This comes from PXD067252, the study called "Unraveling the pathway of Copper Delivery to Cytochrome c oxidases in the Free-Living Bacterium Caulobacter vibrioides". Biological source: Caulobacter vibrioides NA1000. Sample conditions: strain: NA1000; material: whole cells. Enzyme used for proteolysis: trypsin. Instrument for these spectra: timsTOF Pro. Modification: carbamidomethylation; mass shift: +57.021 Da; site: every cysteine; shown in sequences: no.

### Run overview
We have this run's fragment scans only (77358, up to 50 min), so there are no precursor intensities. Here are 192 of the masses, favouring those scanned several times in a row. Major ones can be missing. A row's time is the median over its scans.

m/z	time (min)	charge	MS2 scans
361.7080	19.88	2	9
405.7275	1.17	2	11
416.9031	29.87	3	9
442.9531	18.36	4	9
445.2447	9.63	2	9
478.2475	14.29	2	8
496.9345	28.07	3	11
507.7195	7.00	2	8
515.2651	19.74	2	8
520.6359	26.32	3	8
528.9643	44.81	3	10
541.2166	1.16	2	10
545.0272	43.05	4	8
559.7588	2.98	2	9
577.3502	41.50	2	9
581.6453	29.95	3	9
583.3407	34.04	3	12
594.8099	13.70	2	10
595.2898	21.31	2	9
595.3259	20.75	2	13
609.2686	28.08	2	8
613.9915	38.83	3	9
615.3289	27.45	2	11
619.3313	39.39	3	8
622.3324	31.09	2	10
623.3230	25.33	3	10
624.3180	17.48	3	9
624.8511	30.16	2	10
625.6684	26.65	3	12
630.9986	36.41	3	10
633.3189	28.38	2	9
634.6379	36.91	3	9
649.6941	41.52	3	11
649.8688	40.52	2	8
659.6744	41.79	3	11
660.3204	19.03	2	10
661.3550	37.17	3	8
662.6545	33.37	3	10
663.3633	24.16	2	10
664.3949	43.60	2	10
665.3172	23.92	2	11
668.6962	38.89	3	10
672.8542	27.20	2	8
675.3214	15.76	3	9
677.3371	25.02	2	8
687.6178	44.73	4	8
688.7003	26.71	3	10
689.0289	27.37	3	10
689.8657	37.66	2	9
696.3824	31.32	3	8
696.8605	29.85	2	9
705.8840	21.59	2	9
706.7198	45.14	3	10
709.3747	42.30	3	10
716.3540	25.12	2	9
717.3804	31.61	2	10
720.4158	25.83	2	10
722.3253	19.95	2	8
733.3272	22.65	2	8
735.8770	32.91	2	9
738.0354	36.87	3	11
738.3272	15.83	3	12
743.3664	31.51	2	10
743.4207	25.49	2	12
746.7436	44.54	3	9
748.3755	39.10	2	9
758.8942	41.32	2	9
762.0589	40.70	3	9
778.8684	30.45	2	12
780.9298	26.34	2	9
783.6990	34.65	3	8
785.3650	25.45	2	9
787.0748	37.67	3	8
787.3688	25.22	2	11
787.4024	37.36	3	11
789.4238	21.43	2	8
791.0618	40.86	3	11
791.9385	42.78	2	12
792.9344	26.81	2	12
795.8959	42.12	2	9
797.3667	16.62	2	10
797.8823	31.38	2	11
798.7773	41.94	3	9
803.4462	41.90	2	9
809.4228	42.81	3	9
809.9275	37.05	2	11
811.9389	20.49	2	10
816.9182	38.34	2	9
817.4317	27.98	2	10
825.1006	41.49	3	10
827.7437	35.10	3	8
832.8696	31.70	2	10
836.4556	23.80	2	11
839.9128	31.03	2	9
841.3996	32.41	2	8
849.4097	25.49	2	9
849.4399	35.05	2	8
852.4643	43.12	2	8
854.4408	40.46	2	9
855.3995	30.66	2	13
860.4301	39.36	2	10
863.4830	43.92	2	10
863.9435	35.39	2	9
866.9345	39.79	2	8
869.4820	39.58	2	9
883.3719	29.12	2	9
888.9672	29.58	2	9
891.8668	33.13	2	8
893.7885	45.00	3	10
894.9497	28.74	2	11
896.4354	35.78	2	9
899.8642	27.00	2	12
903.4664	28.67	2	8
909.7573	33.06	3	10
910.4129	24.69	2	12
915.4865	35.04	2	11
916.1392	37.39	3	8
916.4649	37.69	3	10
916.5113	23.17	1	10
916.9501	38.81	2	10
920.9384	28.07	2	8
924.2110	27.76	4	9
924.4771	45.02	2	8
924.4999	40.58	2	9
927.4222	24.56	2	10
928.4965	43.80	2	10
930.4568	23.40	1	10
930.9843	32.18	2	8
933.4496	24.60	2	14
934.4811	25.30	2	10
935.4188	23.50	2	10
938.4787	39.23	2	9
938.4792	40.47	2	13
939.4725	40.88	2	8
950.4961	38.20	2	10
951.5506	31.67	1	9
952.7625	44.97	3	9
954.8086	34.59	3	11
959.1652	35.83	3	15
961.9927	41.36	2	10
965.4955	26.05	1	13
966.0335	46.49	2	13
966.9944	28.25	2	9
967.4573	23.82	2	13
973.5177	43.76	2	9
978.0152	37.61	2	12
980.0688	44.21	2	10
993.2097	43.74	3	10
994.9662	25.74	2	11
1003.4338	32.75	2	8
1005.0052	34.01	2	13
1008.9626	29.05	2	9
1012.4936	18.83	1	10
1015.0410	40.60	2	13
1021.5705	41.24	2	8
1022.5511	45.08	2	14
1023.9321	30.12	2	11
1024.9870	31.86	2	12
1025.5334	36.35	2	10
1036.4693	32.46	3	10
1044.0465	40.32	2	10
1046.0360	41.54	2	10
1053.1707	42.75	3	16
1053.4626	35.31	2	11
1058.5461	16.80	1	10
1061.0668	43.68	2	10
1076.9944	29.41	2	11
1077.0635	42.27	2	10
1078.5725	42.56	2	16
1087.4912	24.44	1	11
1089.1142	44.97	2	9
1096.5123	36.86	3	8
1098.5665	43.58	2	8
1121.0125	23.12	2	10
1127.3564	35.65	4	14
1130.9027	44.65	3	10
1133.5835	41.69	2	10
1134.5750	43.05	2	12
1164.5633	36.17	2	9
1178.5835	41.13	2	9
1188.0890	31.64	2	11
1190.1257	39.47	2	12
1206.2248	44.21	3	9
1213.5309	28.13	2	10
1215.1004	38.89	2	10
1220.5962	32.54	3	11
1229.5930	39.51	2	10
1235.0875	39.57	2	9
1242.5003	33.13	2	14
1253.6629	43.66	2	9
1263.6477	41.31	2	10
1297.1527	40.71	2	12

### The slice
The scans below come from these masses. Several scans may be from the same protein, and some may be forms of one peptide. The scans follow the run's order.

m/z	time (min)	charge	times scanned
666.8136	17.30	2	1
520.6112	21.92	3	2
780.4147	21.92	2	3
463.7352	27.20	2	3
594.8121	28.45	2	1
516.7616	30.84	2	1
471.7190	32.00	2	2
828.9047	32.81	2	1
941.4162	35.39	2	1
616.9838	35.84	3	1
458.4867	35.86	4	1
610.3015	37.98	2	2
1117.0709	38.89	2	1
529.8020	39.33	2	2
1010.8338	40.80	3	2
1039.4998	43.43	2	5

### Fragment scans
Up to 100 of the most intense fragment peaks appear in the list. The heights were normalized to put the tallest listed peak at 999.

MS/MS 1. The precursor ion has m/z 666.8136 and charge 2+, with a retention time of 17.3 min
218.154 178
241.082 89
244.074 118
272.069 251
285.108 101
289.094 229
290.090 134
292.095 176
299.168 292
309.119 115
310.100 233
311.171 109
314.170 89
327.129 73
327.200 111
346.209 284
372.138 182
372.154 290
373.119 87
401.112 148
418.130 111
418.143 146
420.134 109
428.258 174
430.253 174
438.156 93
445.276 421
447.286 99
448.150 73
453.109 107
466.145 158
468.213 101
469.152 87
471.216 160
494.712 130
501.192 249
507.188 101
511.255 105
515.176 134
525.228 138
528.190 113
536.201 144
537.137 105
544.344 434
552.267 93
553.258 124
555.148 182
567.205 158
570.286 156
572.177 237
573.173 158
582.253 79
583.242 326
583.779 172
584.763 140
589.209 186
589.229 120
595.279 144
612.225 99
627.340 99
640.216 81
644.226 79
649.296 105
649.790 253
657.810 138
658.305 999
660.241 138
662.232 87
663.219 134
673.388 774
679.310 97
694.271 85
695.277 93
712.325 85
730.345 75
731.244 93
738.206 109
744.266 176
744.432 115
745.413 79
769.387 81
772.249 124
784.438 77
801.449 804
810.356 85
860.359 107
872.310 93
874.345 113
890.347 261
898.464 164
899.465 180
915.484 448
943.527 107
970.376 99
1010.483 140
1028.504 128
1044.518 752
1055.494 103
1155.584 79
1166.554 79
Proposed peptide: CQENGAEVVQAK, probability 99%
Source protein: Polyisoprenylphosphate hexose-1-phosphotransferase pssZ (pssZ, A0A0H3CAQ7)
Labelled peaks: 218.154 = y(2), 272.069 = b(2)-NH3, 289.094 = b(2), 327.200 = internal VVQ, 346.209 = y(3), 372.154 = internal QEN, 401.112 = b(3)-NH3, 418.143 = b(3), 428.258 = y(4)-NH3, 445.276 = y(4), 544.344 = y(5), 572.177 = b(5)-NH3, 589.209 = b(5), 657.810 = prec-H2O^2, 658.305 = prec-NH3^2, 660.241 = b(6), 673.388 = y(6), 744.432 = y(7), 772.249 = b(7)-NH3, 801.449 = y(8), 898.464 = y(9)-NH3, 899.465 = y(9)-NH3 isotope, 915.484 = y(9), 970.376 = b(9)-NH3, 1044.518 = y(10), 1155.584 = y(11)-NH3

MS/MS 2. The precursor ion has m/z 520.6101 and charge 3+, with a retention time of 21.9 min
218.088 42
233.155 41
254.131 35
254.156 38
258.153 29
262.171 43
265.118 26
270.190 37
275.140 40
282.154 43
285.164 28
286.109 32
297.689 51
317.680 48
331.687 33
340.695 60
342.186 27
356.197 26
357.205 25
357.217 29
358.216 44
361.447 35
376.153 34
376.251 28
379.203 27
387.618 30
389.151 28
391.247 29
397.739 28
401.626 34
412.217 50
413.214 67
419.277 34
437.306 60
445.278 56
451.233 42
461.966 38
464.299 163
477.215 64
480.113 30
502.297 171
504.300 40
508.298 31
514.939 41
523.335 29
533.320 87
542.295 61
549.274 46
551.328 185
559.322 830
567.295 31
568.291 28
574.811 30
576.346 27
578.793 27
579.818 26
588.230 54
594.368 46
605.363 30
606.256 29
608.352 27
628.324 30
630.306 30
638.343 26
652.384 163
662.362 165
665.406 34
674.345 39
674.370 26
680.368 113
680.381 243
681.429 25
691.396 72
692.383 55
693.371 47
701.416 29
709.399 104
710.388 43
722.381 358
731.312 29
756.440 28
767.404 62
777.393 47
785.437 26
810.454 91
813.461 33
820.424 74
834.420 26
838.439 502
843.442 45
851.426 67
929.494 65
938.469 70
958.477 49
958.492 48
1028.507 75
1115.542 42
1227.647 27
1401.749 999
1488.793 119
Proposed peptide: ASPRPISEYGGAQVK, probability 99%
Source protein: Uncharacterized protein (CCNA_02219, A0A0H3C9A3)
Labelled peaks: 357.217 = y(3)-NH3, 445.278 = y(4), 464.299 = internal PRPI, 502.297 = y(5), 514.939 = prec-NH3^3, 542.295 = y(6)-NH3, 549.274 = b(11)-H2O^2, 551.328 = internal PRPIS, 559.322 = y(6), 574.811 = y(11)^2, 691.396 = b(7)-H2O, 692.383 = b(7)-NH3, 709.399 = b(7), 722.381 = y(7), 820.424 = b(8)-H2O, 838.439 = b(8), 851.426 = y(8), 938.469 = y(9), 1115.542 = b(11), 1401.749 = y(13), 1488.793 = y(14)

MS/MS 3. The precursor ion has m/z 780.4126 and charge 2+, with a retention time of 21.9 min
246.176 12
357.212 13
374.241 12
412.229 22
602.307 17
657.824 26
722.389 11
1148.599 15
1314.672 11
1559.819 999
Proposed peptide: ASPRPISEYGGAQVK, probability 90%
Source protein: Uncharacterized protein (CCNA_02219, A0A0H3C9A3)
Labelled peaks: 246.176 = y(2), 357.212 = y(3)-NH3, 374.241 = y(3), 412.229 = b(4), 657.824 = b(13)^2, 722.389 = y(7), 1148.599 = y(11), 1559.819 = prec

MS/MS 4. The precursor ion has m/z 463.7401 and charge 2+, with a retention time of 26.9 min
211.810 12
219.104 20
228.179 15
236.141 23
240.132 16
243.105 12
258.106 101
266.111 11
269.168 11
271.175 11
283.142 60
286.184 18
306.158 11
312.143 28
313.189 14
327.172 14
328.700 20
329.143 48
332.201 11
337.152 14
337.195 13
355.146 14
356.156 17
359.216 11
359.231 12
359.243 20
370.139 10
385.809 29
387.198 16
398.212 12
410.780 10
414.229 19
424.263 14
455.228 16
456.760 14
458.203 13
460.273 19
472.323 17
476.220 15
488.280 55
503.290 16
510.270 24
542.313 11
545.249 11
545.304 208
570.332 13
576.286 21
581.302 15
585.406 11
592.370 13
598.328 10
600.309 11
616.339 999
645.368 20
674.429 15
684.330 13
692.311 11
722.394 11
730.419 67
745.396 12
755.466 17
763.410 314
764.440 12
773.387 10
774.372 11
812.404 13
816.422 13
Proposed peptide: YFAGEALR, probability 99%
Source protein: Alpha-ketoglutaric semialdehyde dehydrogenase xylA (xylA, A0A0H3C801)
Labelled peaks: 258.106 = internal AGE, 271.175 = y(2)-NH3, 283.142 = a(2), 329.143 = internal AGEA, 359.243 = y(3), 455.228 = prec-NH3^2, 488.280 = y(4), 545.304 = y(5), 598.328 = y(6)-H2O, 616.339 = y(6), 745.396 = y(7)-H2O, 763.410 = y(7)

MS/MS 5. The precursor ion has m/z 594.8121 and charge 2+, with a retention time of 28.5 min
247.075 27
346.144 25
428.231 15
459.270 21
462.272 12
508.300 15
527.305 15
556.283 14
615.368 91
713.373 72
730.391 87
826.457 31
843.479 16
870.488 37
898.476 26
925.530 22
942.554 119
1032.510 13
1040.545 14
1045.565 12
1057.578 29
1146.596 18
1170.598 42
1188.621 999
Proposed peptide: MDVIDAVNRR, probability 99%
Source protein: FMN-binding nitroreductase family enzyme (CCNA_00327, A0A0H3C5M4)
Labelled peaks: 247.075 = b(2), 346.144 = b(3), 428.231 = y(3)-NH3, 527.305 = y(4)-NH3, 615.368 = y(5), 713.373 = y(6)-NH3, 730.391 = y(6), 826.457 = y(7)-NH3, 843.479 = y(7), 925.530 = y(8)-NH3, 942.554 = y(8), 1040.545 = y(9)-NH3, 1057.578 = y(9), 1188.621 = prec

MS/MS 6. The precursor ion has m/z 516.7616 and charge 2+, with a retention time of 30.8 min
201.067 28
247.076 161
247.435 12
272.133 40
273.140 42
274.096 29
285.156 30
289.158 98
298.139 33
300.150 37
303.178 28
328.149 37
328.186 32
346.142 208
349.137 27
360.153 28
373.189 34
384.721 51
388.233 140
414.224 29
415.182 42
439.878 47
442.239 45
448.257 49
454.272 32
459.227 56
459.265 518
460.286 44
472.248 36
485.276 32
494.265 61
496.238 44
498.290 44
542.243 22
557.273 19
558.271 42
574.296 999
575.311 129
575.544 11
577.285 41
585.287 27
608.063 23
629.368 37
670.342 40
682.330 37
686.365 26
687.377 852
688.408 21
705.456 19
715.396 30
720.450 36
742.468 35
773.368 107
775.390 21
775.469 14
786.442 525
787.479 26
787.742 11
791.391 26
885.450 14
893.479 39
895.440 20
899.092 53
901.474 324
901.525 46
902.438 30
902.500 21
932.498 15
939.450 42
Compared with scan 5, the neutral mass is about 156.10 Da lighter. The peaks in common include scan 5's b(2) and b(3). Moved by the same mass: scan 5's y(5) to 459.265 (y(4) here), y(6) to 574.296 (y(5) here), y(7) to 687.377 (y(6) here), y(8) to 786.442 (y(7) here), y(9) to 901.474 (y(8) here).
Proposed peptide: MDVIDAVNR, probability 99%
Source protein: FMN-binding nitroreductase family enzyme (CCNA_00327, A0A0H3C5M4)
Labelled peaks: 247.076 = b(2), 272.133 = y(2)-NH3, 285.156 = internal AVN, 289.158 = y(2), 328.186 = internal DVI, 346.142 = b(3), 384.721 = y(7)-H2O^2, 388.233 = y(3), 442.239 = y(4)-NH3, 459.227 = b(4), 459.265 = y(4), 557.273 = y(5)-NH3, 574.296 = y(5), 670.342 = y(6)-NH3, 687.377 = y(6), 786.442 = y(7), 901.474 = y(8)

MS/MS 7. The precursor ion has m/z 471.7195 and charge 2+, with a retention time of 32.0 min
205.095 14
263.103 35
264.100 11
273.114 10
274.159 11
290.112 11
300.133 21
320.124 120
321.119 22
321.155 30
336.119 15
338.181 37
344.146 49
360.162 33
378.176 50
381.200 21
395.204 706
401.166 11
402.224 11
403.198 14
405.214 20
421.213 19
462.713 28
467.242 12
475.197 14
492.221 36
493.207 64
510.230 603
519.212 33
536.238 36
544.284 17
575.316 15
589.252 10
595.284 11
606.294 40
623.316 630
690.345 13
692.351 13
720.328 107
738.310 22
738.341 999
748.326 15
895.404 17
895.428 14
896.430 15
Proposed peptide: GFDLDGYR, probability 99%
Source protein: UPF0246 protein CCNA_03496 (CCNA_03496, B8H5B6)
Labelled peaks: 205.095 = b(2), 263.103 = internal FD, 320.124 = b(3), 321.155 = y(2)-NH3, 336.119 = internal DGY, 338.181 = y(2), 344.146 = internal DLD, 378.176 = y(3)-NH3, 395.204 = y(3), 401.166 = internal DLDG, 462.713 = prec-H2O^2, 492.221 = y(4)-H2O, 493.207 = y(4)-NH3, 510.230 = y(4), 606.294 = y(5)-NH3, 623.316 = y(5), 720.328 = y(6)-H2O, 738.341 = y(6)

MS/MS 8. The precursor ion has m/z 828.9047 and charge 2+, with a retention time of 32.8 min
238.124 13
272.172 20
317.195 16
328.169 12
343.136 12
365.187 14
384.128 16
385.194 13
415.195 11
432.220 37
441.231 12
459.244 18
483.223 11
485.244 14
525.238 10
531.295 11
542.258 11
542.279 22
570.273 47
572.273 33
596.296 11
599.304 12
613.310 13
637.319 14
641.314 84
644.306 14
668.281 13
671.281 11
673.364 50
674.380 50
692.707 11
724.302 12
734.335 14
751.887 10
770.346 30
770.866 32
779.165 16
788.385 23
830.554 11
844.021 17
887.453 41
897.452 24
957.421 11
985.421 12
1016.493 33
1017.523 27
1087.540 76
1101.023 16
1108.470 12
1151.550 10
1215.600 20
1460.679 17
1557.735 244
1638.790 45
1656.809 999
Proposed peptide: VPMGGQAEVDAAVDAAR, probability 99%
Source protein: Alpha-ketoglutaric semialdehyde dehydrogenase xylA (xylA, A0A0H3C801)
Labelled peaks: 317.195 = y(3), 328.169 = b(3), 385.194 = b(4), 415.195 = y(4)-NH3, 432.220 = y(4), 531.295 = y(5), 542.279 = a(6), 570.273 = b(6), 599.304 = y(12)-H2O^2, 613.310 = a(7), 641.314 = b(7), 673.364 = y(7), 770.346 = b(8), 770.866 = y(16)-NH3^2, 788.385 = y(8), 887.453 = y(9), 1016.493 = y(10), 1087.540 = y(11), 1215.600 = y(12), 1460.679 = y(15), 1557.735 = y(16), 1656.809 = prec

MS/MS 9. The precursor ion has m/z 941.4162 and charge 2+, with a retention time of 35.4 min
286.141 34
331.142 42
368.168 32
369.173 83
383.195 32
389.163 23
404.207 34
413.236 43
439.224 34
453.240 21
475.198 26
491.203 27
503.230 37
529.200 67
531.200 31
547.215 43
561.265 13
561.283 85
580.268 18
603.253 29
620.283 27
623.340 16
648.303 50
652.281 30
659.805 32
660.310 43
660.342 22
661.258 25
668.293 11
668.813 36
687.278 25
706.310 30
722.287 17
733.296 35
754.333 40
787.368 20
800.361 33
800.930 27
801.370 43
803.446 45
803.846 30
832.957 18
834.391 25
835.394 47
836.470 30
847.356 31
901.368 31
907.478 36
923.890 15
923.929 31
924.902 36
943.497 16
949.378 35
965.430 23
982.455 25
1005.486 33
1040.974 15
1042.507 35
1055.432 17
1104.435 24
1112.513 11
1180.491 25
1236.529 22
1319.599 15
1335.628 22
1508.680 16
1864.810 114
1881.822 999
Proposed peptide: GLDTCPQEFWSHYNK, probability 90%
Source protein: FMN-binding nitroreductase family enzyme (CCNA_00327, A0A0H3C5M4)
Labelled peaks: 286.141 = b(3), 369.173 = b(4)-H2O, 529.200 = b(5)-H2O, 547.215 = b(5), 561.283 = y(4), 648.303 = y(5), 659.805 = y(10)-NH3^2, 660.310 = y(10)-NH3^2 isotope, 754.333 = b(7)-H2O, 834.391 = y(6), 847.356 = y(13)-H2O^2, 901.368 = b(8), 1335.628 = y(10), 1881.822 = prec

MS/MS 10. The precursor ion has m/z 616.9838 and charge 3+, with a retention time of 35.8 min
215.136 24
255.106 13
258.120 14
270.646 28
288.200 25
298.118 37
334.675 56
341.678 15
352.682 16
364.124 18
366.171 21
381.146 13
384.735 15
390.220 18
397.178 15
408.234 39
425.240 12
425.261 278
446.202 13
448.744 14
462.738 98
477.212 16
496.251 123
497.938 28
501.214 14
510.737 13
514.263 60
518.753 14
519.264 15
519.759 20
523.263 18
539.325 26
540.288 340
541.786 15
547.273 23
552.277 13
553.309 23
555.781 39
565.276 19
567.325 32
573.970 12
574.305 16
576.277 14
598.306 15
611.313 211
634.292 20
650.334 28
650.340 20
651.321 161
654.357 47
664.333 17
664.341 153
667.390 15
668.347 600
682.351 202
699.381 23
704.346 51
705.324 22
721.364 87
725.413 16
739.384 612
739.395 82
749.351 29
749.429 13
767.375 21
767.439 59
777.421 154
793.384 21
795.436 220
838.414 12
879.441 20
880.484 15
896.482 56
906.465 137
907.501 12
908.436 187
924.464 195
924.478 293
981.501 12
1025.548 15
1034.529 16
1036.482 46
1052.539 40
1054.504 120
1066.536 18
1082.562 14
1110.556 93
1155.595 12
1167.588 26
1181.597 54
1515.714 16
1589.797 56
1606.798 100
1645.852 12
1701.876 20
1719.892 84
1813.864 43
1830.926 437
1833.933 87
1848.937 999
Proposed peptide: ELDRPALEWAQDHLR, probability 99%
Source protein: UPF0246 protein CCNA_03496 (CCNA_03496, B8H5B6)
Labelled peaks: 215.136 = a(2), 270.646 = y(4)^2, 288.200 = y(2), 334.675 = y(5)^2, 341.678 = b(6)^2, 408.234 = y(3)-NH3, 425.261 = y(3), 462.738 = b(8)^2, 496.251 = b(4)-H2O, 514.263 = b(4), 518.753 = y(8)-H2O^2, 523.263 = y(4)-NH3, 540.288 = y(4), 547.273 = b(9)-NH3^2, 555.781 = b(9)^2, 573.970 = y(14)^3, 574.305 = y(14)^3 isotope, 611.313 = b(5), 650.334 = y(5)-H2O, 651.321 = y(5)-NH3, 654.357 = a(6), 664.341 = b(6)-H2O, 668.347 = y(5), 682.351 = b(6), 739.384 = y(6), 767.439 = a(7), 777.421 = b(7)-H2O, 795.436 = b(7), 896.482 = a(8), 906.465 = b(8)-H2O, 908.436 = y(7)-NH3, 924.478 = b(8), 1054.504 = y(8), 1082.562 = a(9), 1110.556 = b(9), 1167.588 = y(9), 1181.597 = b(10), 1606.798 = y(13), 1701.876 = y(14)-H2O, 1719.892 = y(14), 1848.937 = prec

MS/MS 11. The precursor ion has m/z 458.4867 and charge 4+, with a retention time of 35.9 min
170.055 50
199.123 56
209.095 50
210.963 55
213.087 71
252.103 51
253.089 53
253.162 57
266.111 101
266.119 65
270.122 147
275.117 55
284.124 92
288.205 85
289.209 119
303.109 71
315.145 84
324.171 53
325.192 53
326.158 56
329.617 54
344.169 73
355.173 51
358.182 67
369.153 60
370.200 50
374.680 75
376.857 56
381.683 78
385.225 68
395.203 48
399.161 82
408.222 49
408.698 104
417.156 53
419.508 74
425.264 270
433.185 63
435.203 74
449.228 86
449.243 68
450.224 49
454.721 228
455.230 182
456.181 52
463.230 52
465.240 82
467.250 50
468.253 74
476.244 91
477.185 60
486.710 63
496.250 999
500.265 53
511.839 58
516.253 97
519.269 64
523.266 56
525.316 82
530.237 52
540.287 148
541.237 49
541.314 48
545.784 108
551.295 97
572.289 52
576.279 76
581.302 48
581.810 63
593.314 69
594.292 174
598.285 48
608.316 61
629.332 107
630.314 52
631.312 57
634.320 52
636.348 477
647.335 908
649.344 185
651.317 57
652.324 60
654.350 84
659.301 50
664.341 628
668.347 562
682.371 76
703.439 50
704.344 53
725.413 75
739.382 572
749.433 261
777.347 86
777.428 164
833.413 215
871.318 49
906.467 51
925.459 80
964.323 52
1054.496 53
Relative to scan 10, the neutral mass is about 18.01 Da lighter. Recurring here: that scan's y(2), y(3), y(4), y(5), y(6) and y(8). Moved by the same mass: scan 10's b(4) to 496.250, b(5) to 593.314, b(6) to 664.341, b(7) to 777.428, b(8) to 906.467.
Proposed peptide: (pyro)-ELDRPALEWAQDHLR, probability 70%
Source protein: UPF0246 protein CCNA_03496 (CCNA_03496, B8H5B6), if the peptide is right
Labelled peaks: 288.205 = y(2), 326.158 = y(5)-NH3^2, 370.200 = y(6)^2, 425.264 = y(3), 454.721 = y(7)-NH3^2, 463.230 = y(7)^2, 468.253 = a(4), 496.250 = b(4), 523.266 = y(4)-NH3, 540.287 = y(4), 576.279 = b(5)-NH3, 593.314 = b(5), 636.348 = a(6), 651.317 = y(5)-NH3, 664.341 = b(6), 668.347 = y(5), 739.382 = y(6), 749.433 = a(7), 777.428 = b(7), 906.467 = b(8), 925.459 = y(7), 1054.496 = y(8)

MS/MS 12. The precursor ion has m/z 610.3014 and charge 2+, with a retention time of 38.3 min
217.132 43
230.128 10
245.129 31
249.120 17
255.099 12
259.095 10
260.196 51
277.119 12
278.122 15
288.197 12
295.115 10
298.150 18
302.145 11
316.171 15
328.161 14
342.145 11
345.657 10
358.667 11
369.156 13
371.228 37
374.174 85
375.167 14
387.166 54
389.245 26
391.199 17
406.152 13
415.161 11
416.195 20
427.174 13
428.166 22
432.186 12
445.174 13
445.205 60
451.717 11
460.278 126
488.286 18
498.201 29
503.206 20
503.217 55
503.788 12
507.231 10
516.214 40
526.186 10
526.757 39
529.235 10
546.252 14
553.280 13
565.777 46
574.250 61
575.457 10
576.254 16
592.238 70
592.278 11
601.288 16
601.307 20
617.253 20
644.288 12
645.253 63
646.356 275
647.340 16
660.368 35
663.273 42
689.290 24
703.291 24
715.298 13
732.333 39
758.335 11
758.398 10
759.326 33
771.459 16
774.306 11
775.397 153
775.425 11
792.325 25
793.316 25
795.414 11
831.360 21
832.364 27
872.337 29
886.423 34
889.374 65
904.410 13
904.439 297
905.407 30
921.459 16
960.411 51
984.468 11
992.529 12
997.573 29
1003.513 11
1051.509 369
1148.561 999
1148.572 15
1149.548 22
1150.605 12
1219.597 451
Proposed peptide: APFEEWAELK, probability 99%
Source protein: FMN-binding nitroreductase family enzyme (CCNA_00327, A0A0H3C5M4)
Labelled peaks: 217.132 = internal PF-CO, 245.129 = internal PF, 260.196 = y(2), 277.119 = internal FE, 298.150 = b(3)-H2O, 316.171 = b(3), 369.156 = internal EWA-H2O, 371.228 = y(3)-H2O, 374.174 = internal PFE, 387.166 = internal EWA, 389.245 = y(3), 445.174 = internal EEW, 445.205 = b(4), 460.278 = y(4), 503.217 = internal PFEE, 546.252 = a(5), 565.777 = y(9)-H2O^2, 574.250 = b(5), 592.238 = internal FEEW, 601.307 = prec-H2O^2, 646.356 = y(5), 689.290 = internal PFEEW, 775.397 = y(6), 831.360 = b(7), 886.423 = y(7)-H2O, 904.439 = y(7), 960.411 = b(8), 1051.509 = y(8), 1148.561 = y(9), 1219.597 = prec

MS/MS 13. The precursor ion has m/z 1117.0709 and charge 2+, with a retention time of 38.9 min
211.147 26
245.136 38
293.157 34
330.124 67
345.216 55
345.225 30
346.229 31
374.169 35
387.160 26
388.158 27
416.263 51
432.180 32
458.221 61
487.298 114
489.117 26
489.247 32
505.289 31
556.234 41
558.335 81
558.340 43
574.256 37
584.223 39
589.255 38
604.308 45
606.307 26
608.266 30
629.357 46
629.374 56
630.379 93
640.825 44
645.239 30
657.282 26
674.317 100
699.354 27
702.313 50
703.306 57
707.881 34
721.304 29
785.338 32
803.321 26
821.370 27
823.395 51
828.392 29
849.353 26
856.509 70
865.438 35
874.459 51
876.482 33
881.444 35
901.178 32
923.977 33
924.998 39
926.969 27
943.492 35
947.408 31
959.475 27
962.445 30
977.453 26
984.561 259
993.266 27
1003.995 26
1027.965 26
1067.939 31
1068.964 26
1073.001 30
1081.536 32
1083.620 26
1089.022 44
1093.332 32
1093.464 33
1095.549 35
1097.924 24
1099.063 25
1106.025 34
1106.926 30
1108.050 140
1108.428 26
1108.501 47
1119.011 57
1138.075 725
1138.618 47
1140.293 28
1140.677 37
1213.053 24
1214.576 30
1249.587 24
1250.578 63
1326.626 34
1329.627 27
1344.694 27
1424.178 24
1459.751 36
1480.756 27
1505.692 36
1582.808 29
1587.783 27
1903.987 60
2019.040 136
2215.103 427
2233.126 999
Proposed peptide: DVDGVSFTGSQGVGAQVAAAAVAR, probability 99%
Source protein: Alpha-ketoglutaric semialdehyde dehydrogenase xylA (xylA, A0A0H3C801)
Labelled peaks: 330.124 = b(3), 345.225 = y(3), 374.169 = internal TGSQ, 416.263 = y(4), 487.298 = y(5), 558.335 = y(6), 629.374 = y(7), 702.313 = b(7)-H2O, 821.370 = b(8), 856.509 = y(9), 865.438 = y(19)-H2O^2, 874.459 = y(19)^2, 923.977 = y(20)^2, 943.492 = y(21)-H2O^2, 947.408 = b(10)-H2O, 984.561 = y(11), 1083.620 = y(12), 1093.464 = b(11), 1108.050 = prec-H2O^2, 1249.587 = b(13), 1505.692 = b(16), 1903.987 = y(21), 2019.040 = y(22), 2233.126 = prec

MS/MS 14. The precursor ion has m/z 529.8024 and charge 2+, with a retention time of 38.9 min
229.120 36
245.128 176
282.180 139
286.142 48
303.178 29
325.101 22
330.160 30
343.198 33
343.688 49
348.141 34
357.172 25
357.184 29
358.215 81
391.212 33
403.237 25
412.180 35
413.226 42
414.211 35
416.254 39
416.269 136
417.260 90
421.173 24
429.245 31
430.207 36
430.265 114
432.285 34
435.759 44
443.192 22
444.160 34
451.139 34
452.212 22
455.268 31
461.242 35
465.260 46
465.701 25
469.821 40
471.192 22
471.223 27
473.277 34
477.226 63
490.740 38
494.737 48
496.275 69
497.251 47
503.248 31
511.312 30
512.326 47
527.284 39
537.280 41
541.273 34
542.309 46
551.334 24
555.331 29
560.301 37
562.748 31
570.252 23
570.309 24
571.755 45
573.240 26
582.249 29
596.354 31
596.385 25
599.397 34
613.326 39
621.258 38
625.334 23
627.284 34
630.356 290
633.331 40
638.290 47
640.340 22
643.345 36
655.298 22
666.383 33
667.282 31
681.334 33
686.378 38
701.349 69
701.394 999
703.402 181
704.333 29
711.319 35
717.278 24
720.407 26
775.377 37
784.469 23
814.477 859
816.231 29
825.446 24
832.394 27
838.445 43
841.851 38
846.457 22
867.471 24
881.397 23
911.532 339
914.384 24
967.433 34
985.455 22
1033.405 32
Proposed peptide: FPIAVDLGAR, probability 99%
Source protein: Biotin synthesis protein bioC (bioC, A0A0H3C6I4)
Labelled peaks: 229.120 = internal DL, 245.128 = b(2), 282.180 = internal PIA, 286.142 = internal AVD, 303.178 = y(3), 358.215 = b(3), 429.245 = b(4), 496.275 = internal PIAVD, 613.326 = y(6)-NH3, 625.334 = b(6)-H2O, 630.356 = y(6), 643.345 = b(6), 701.394 = y(7), 814.477 = y(8), 911.532 = y(9)

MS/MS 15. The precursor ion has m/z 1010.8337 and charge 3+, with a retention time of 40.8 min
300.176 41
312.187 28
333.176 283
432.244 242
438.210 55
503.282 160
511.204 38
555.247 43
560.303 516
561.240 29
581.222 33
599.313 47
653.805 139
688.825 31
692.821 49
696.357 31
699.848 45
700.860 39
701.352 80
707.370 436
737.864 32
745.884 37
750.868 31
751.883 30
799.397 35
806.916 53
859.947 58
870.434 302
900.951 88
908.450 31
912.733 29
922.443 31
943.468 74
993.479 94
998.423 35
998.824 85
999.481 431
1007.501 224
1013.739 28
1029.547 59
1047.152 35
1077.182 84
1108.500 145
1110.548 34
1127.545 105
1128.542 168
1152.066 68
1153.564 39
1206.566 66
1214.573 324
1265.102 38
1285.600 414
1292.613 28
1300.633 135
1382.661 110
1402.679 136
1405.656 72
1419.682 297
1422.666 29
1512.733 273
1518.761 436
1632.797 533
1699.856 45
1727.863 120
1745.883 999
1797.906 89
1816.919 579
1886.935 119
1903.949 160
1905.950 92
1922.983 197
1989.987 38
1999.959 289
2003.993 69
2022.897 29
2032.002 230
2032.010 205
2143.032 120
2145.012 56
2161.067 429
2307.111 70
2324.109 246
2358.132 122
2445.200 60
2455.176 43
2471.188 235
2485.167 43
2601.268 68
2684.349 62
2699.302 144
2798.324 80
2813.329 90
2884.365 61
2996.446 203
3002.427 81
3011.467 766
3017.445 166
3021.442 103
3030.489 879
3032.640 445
Proposed peptide: TLNQAAEGHADPTLVNLASQEYFGAVDAK, probability 99%
Source protein: UPF0246 protein CCNA_03496 (CCNA_03496, B8H5B6)
Labelled peaks: 333.176 = y(3), 432.244 = y(4), 503.282 = y(5), 560.303 = y(6), 599.313 = b(6), 653.805 = b(13)^2, 699.848 = y(13)^2, 707.370 = y(7), 750.868 = b(15)-H2O^2, 870.434 = y(8), 922.443 = b(9), 943.468 = b(19)-H2O^2, 993.479 = b(10), 999.481 = y(9), 1007.501 = b(20)-H2O^2, 1108.500 = b(11), 1127.545 = y(10), 1152.066 = y(22)^2, 1153.564 = b(22)-H2O^2, 1214.573 = y(11), 1285.600 = y(12), 1419.682 = b(14), 1512.733 = y(14), 1518.761 = b(15), 1632.797 = b(16), 1727.863 = b(17)-H2O, 1745.883 = b(17), 1816.919 = b(18), 1886.935 = b(19)-NH3, 1903.949 = b(19), 1905.950 = y(18)-NH3, 1922.983 = y(18), 2032.010 = b(20), 2143.032 = b(21)-H2O, 2161.067 = b(21), 2307.111 = b(22)-NH3, 2324.109 = b(22), 2471.188 = b(23), 2798.324 = y(27)-H2O, 2813.329 = b(27), 2884.365 = b(28), 3030.489 = prec

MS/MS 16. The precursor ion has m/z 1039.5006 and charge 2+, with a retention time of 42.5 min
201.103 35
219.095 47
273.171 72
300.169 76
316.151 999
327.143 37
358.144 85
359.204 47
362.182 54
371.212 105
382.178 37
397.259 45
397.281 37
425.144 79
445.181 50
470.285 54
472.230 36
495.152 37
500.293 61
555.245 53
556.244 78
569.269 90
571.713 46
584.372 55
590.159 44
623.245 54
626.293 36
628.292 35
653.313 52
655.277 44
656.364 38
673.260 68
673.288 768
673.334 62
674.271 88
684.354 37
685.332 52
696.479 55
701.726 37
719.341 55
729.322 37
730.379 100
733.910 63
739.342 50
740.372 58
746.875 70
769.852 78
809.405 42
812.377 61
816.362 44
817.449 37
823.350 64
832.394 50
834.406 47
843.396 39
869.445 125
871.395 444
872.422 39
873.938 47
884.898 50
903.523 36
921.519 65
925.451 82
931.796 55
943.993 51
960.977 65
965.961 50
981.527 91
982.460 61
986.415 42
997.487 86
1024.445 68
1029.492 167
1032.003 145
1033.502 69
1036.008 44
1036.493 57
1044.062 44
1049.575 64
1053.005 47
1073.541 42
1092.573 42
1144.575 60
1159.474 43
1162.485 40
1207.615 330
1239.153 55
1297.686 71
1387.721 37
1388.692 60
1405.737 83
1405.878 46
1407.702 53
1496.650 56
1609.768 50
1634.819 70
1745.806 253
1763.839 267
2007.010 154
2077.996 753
Proposed peptide: WLAVLISHDGDPTPMEPAE, probability 99%
Source protein: Membrane permease (CCNA_02971, A0A0H3CB40)
Labelled peaks: 219.095 = y(2), 300.169 = b(2), 316.151 = y(3), 358.144 = internal PME, 371.212 = b(3), 397.281 = internal LAVL, 425.144 = internal HDGD, 470.285 = b(4), 556.244 = internal PTPME, 655.277 = y(6)-H2O, 673.288 = y(6), 871.395 = y(8), 965.961 = b(18)^2, 986.415 = y(9), 1092.573 = b(10), 1207.615 = b(11), 1387.721 = b(13)-H2O, 1405.737 = b(13), 2077.996 = prec

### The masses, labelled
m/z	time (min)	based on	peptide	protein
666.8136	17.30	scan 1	CQENGAEVVQAK	pssZ
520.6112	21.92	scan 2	ASPRPISEYGGAQVK	Uncharacterized protein (A0A0H3C9A3)
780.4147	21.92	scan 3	ASPRPISEYGGAQVK	Uncharacterized protein (A0A0H3C9A3)
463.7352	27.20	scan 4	YFAGEALR	xylA
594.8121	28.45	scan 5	MDVIDAVNRR	FMN-binding nitroreductase family enzyme (A0A0H3C5M4)
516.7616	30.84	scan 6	MDVIDAVNR	FMN-binding nitroreductase family enzyme (A0A0H3C5M4)
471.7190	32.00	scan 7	GFDLDGYR	CCNA_03496
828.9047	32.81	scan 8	VPMGGQAEVDAAVDAAR	xylA
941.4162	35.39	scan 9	GLDTCPQEFWSHYNK	FMN-binding nitroreductase family enzyme (A0A0H3C5M4)
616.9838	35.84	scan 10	ELDRPALEWAQDHLR	CCNA_03496
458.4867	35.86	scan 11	(pyro)-ELDRPALEWAQDHLR (uncertain)	CCNA_03496, if the peptide is right
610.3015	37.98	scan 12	APFEEWAELK	FMN-binding nitroreductase family enzyme (A0A0H3C5M4)
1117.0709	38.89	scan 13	DVDGVSFTGSQGVGAQVAAAAVAR	xylA
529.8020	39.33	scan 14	FPIAVDLGAR	bioC
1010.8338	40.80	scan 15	TLNQAAEGHADPTLVNLASQEYFGAVDAK	CCNA_03496
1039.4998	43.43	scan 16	WLAVLISHDGDPTPMEPAE	Membrane permease (A0A0H3CB40)

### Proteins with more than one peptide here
- Scans 4, 8 and 13: 3 peptides of Alpha-ketoglutaric semialdehyde dehydrogenase xylA (xylA, A0A0H3C801). These scans cover residues 35-51, 111-118 and 217-240 of its 478 residues.
- Scans 5, 6, 9 and 12: 4 peptides of FMN-binding nitroreductase family enzyme (CCNA_00327, A0A0H3C5M4). These scans cover residues 1-10, 158-172 and 209-218 of its 220 residues.
- Scans 7, 10 and 15: 3 peptides of UPF0246 protein CCNA_03496 (CCNA_03496, B8H5B6). These scans cover residues 93-107, 152-180 and 230-237 of its 255 residues. Scan 11 may belong here too.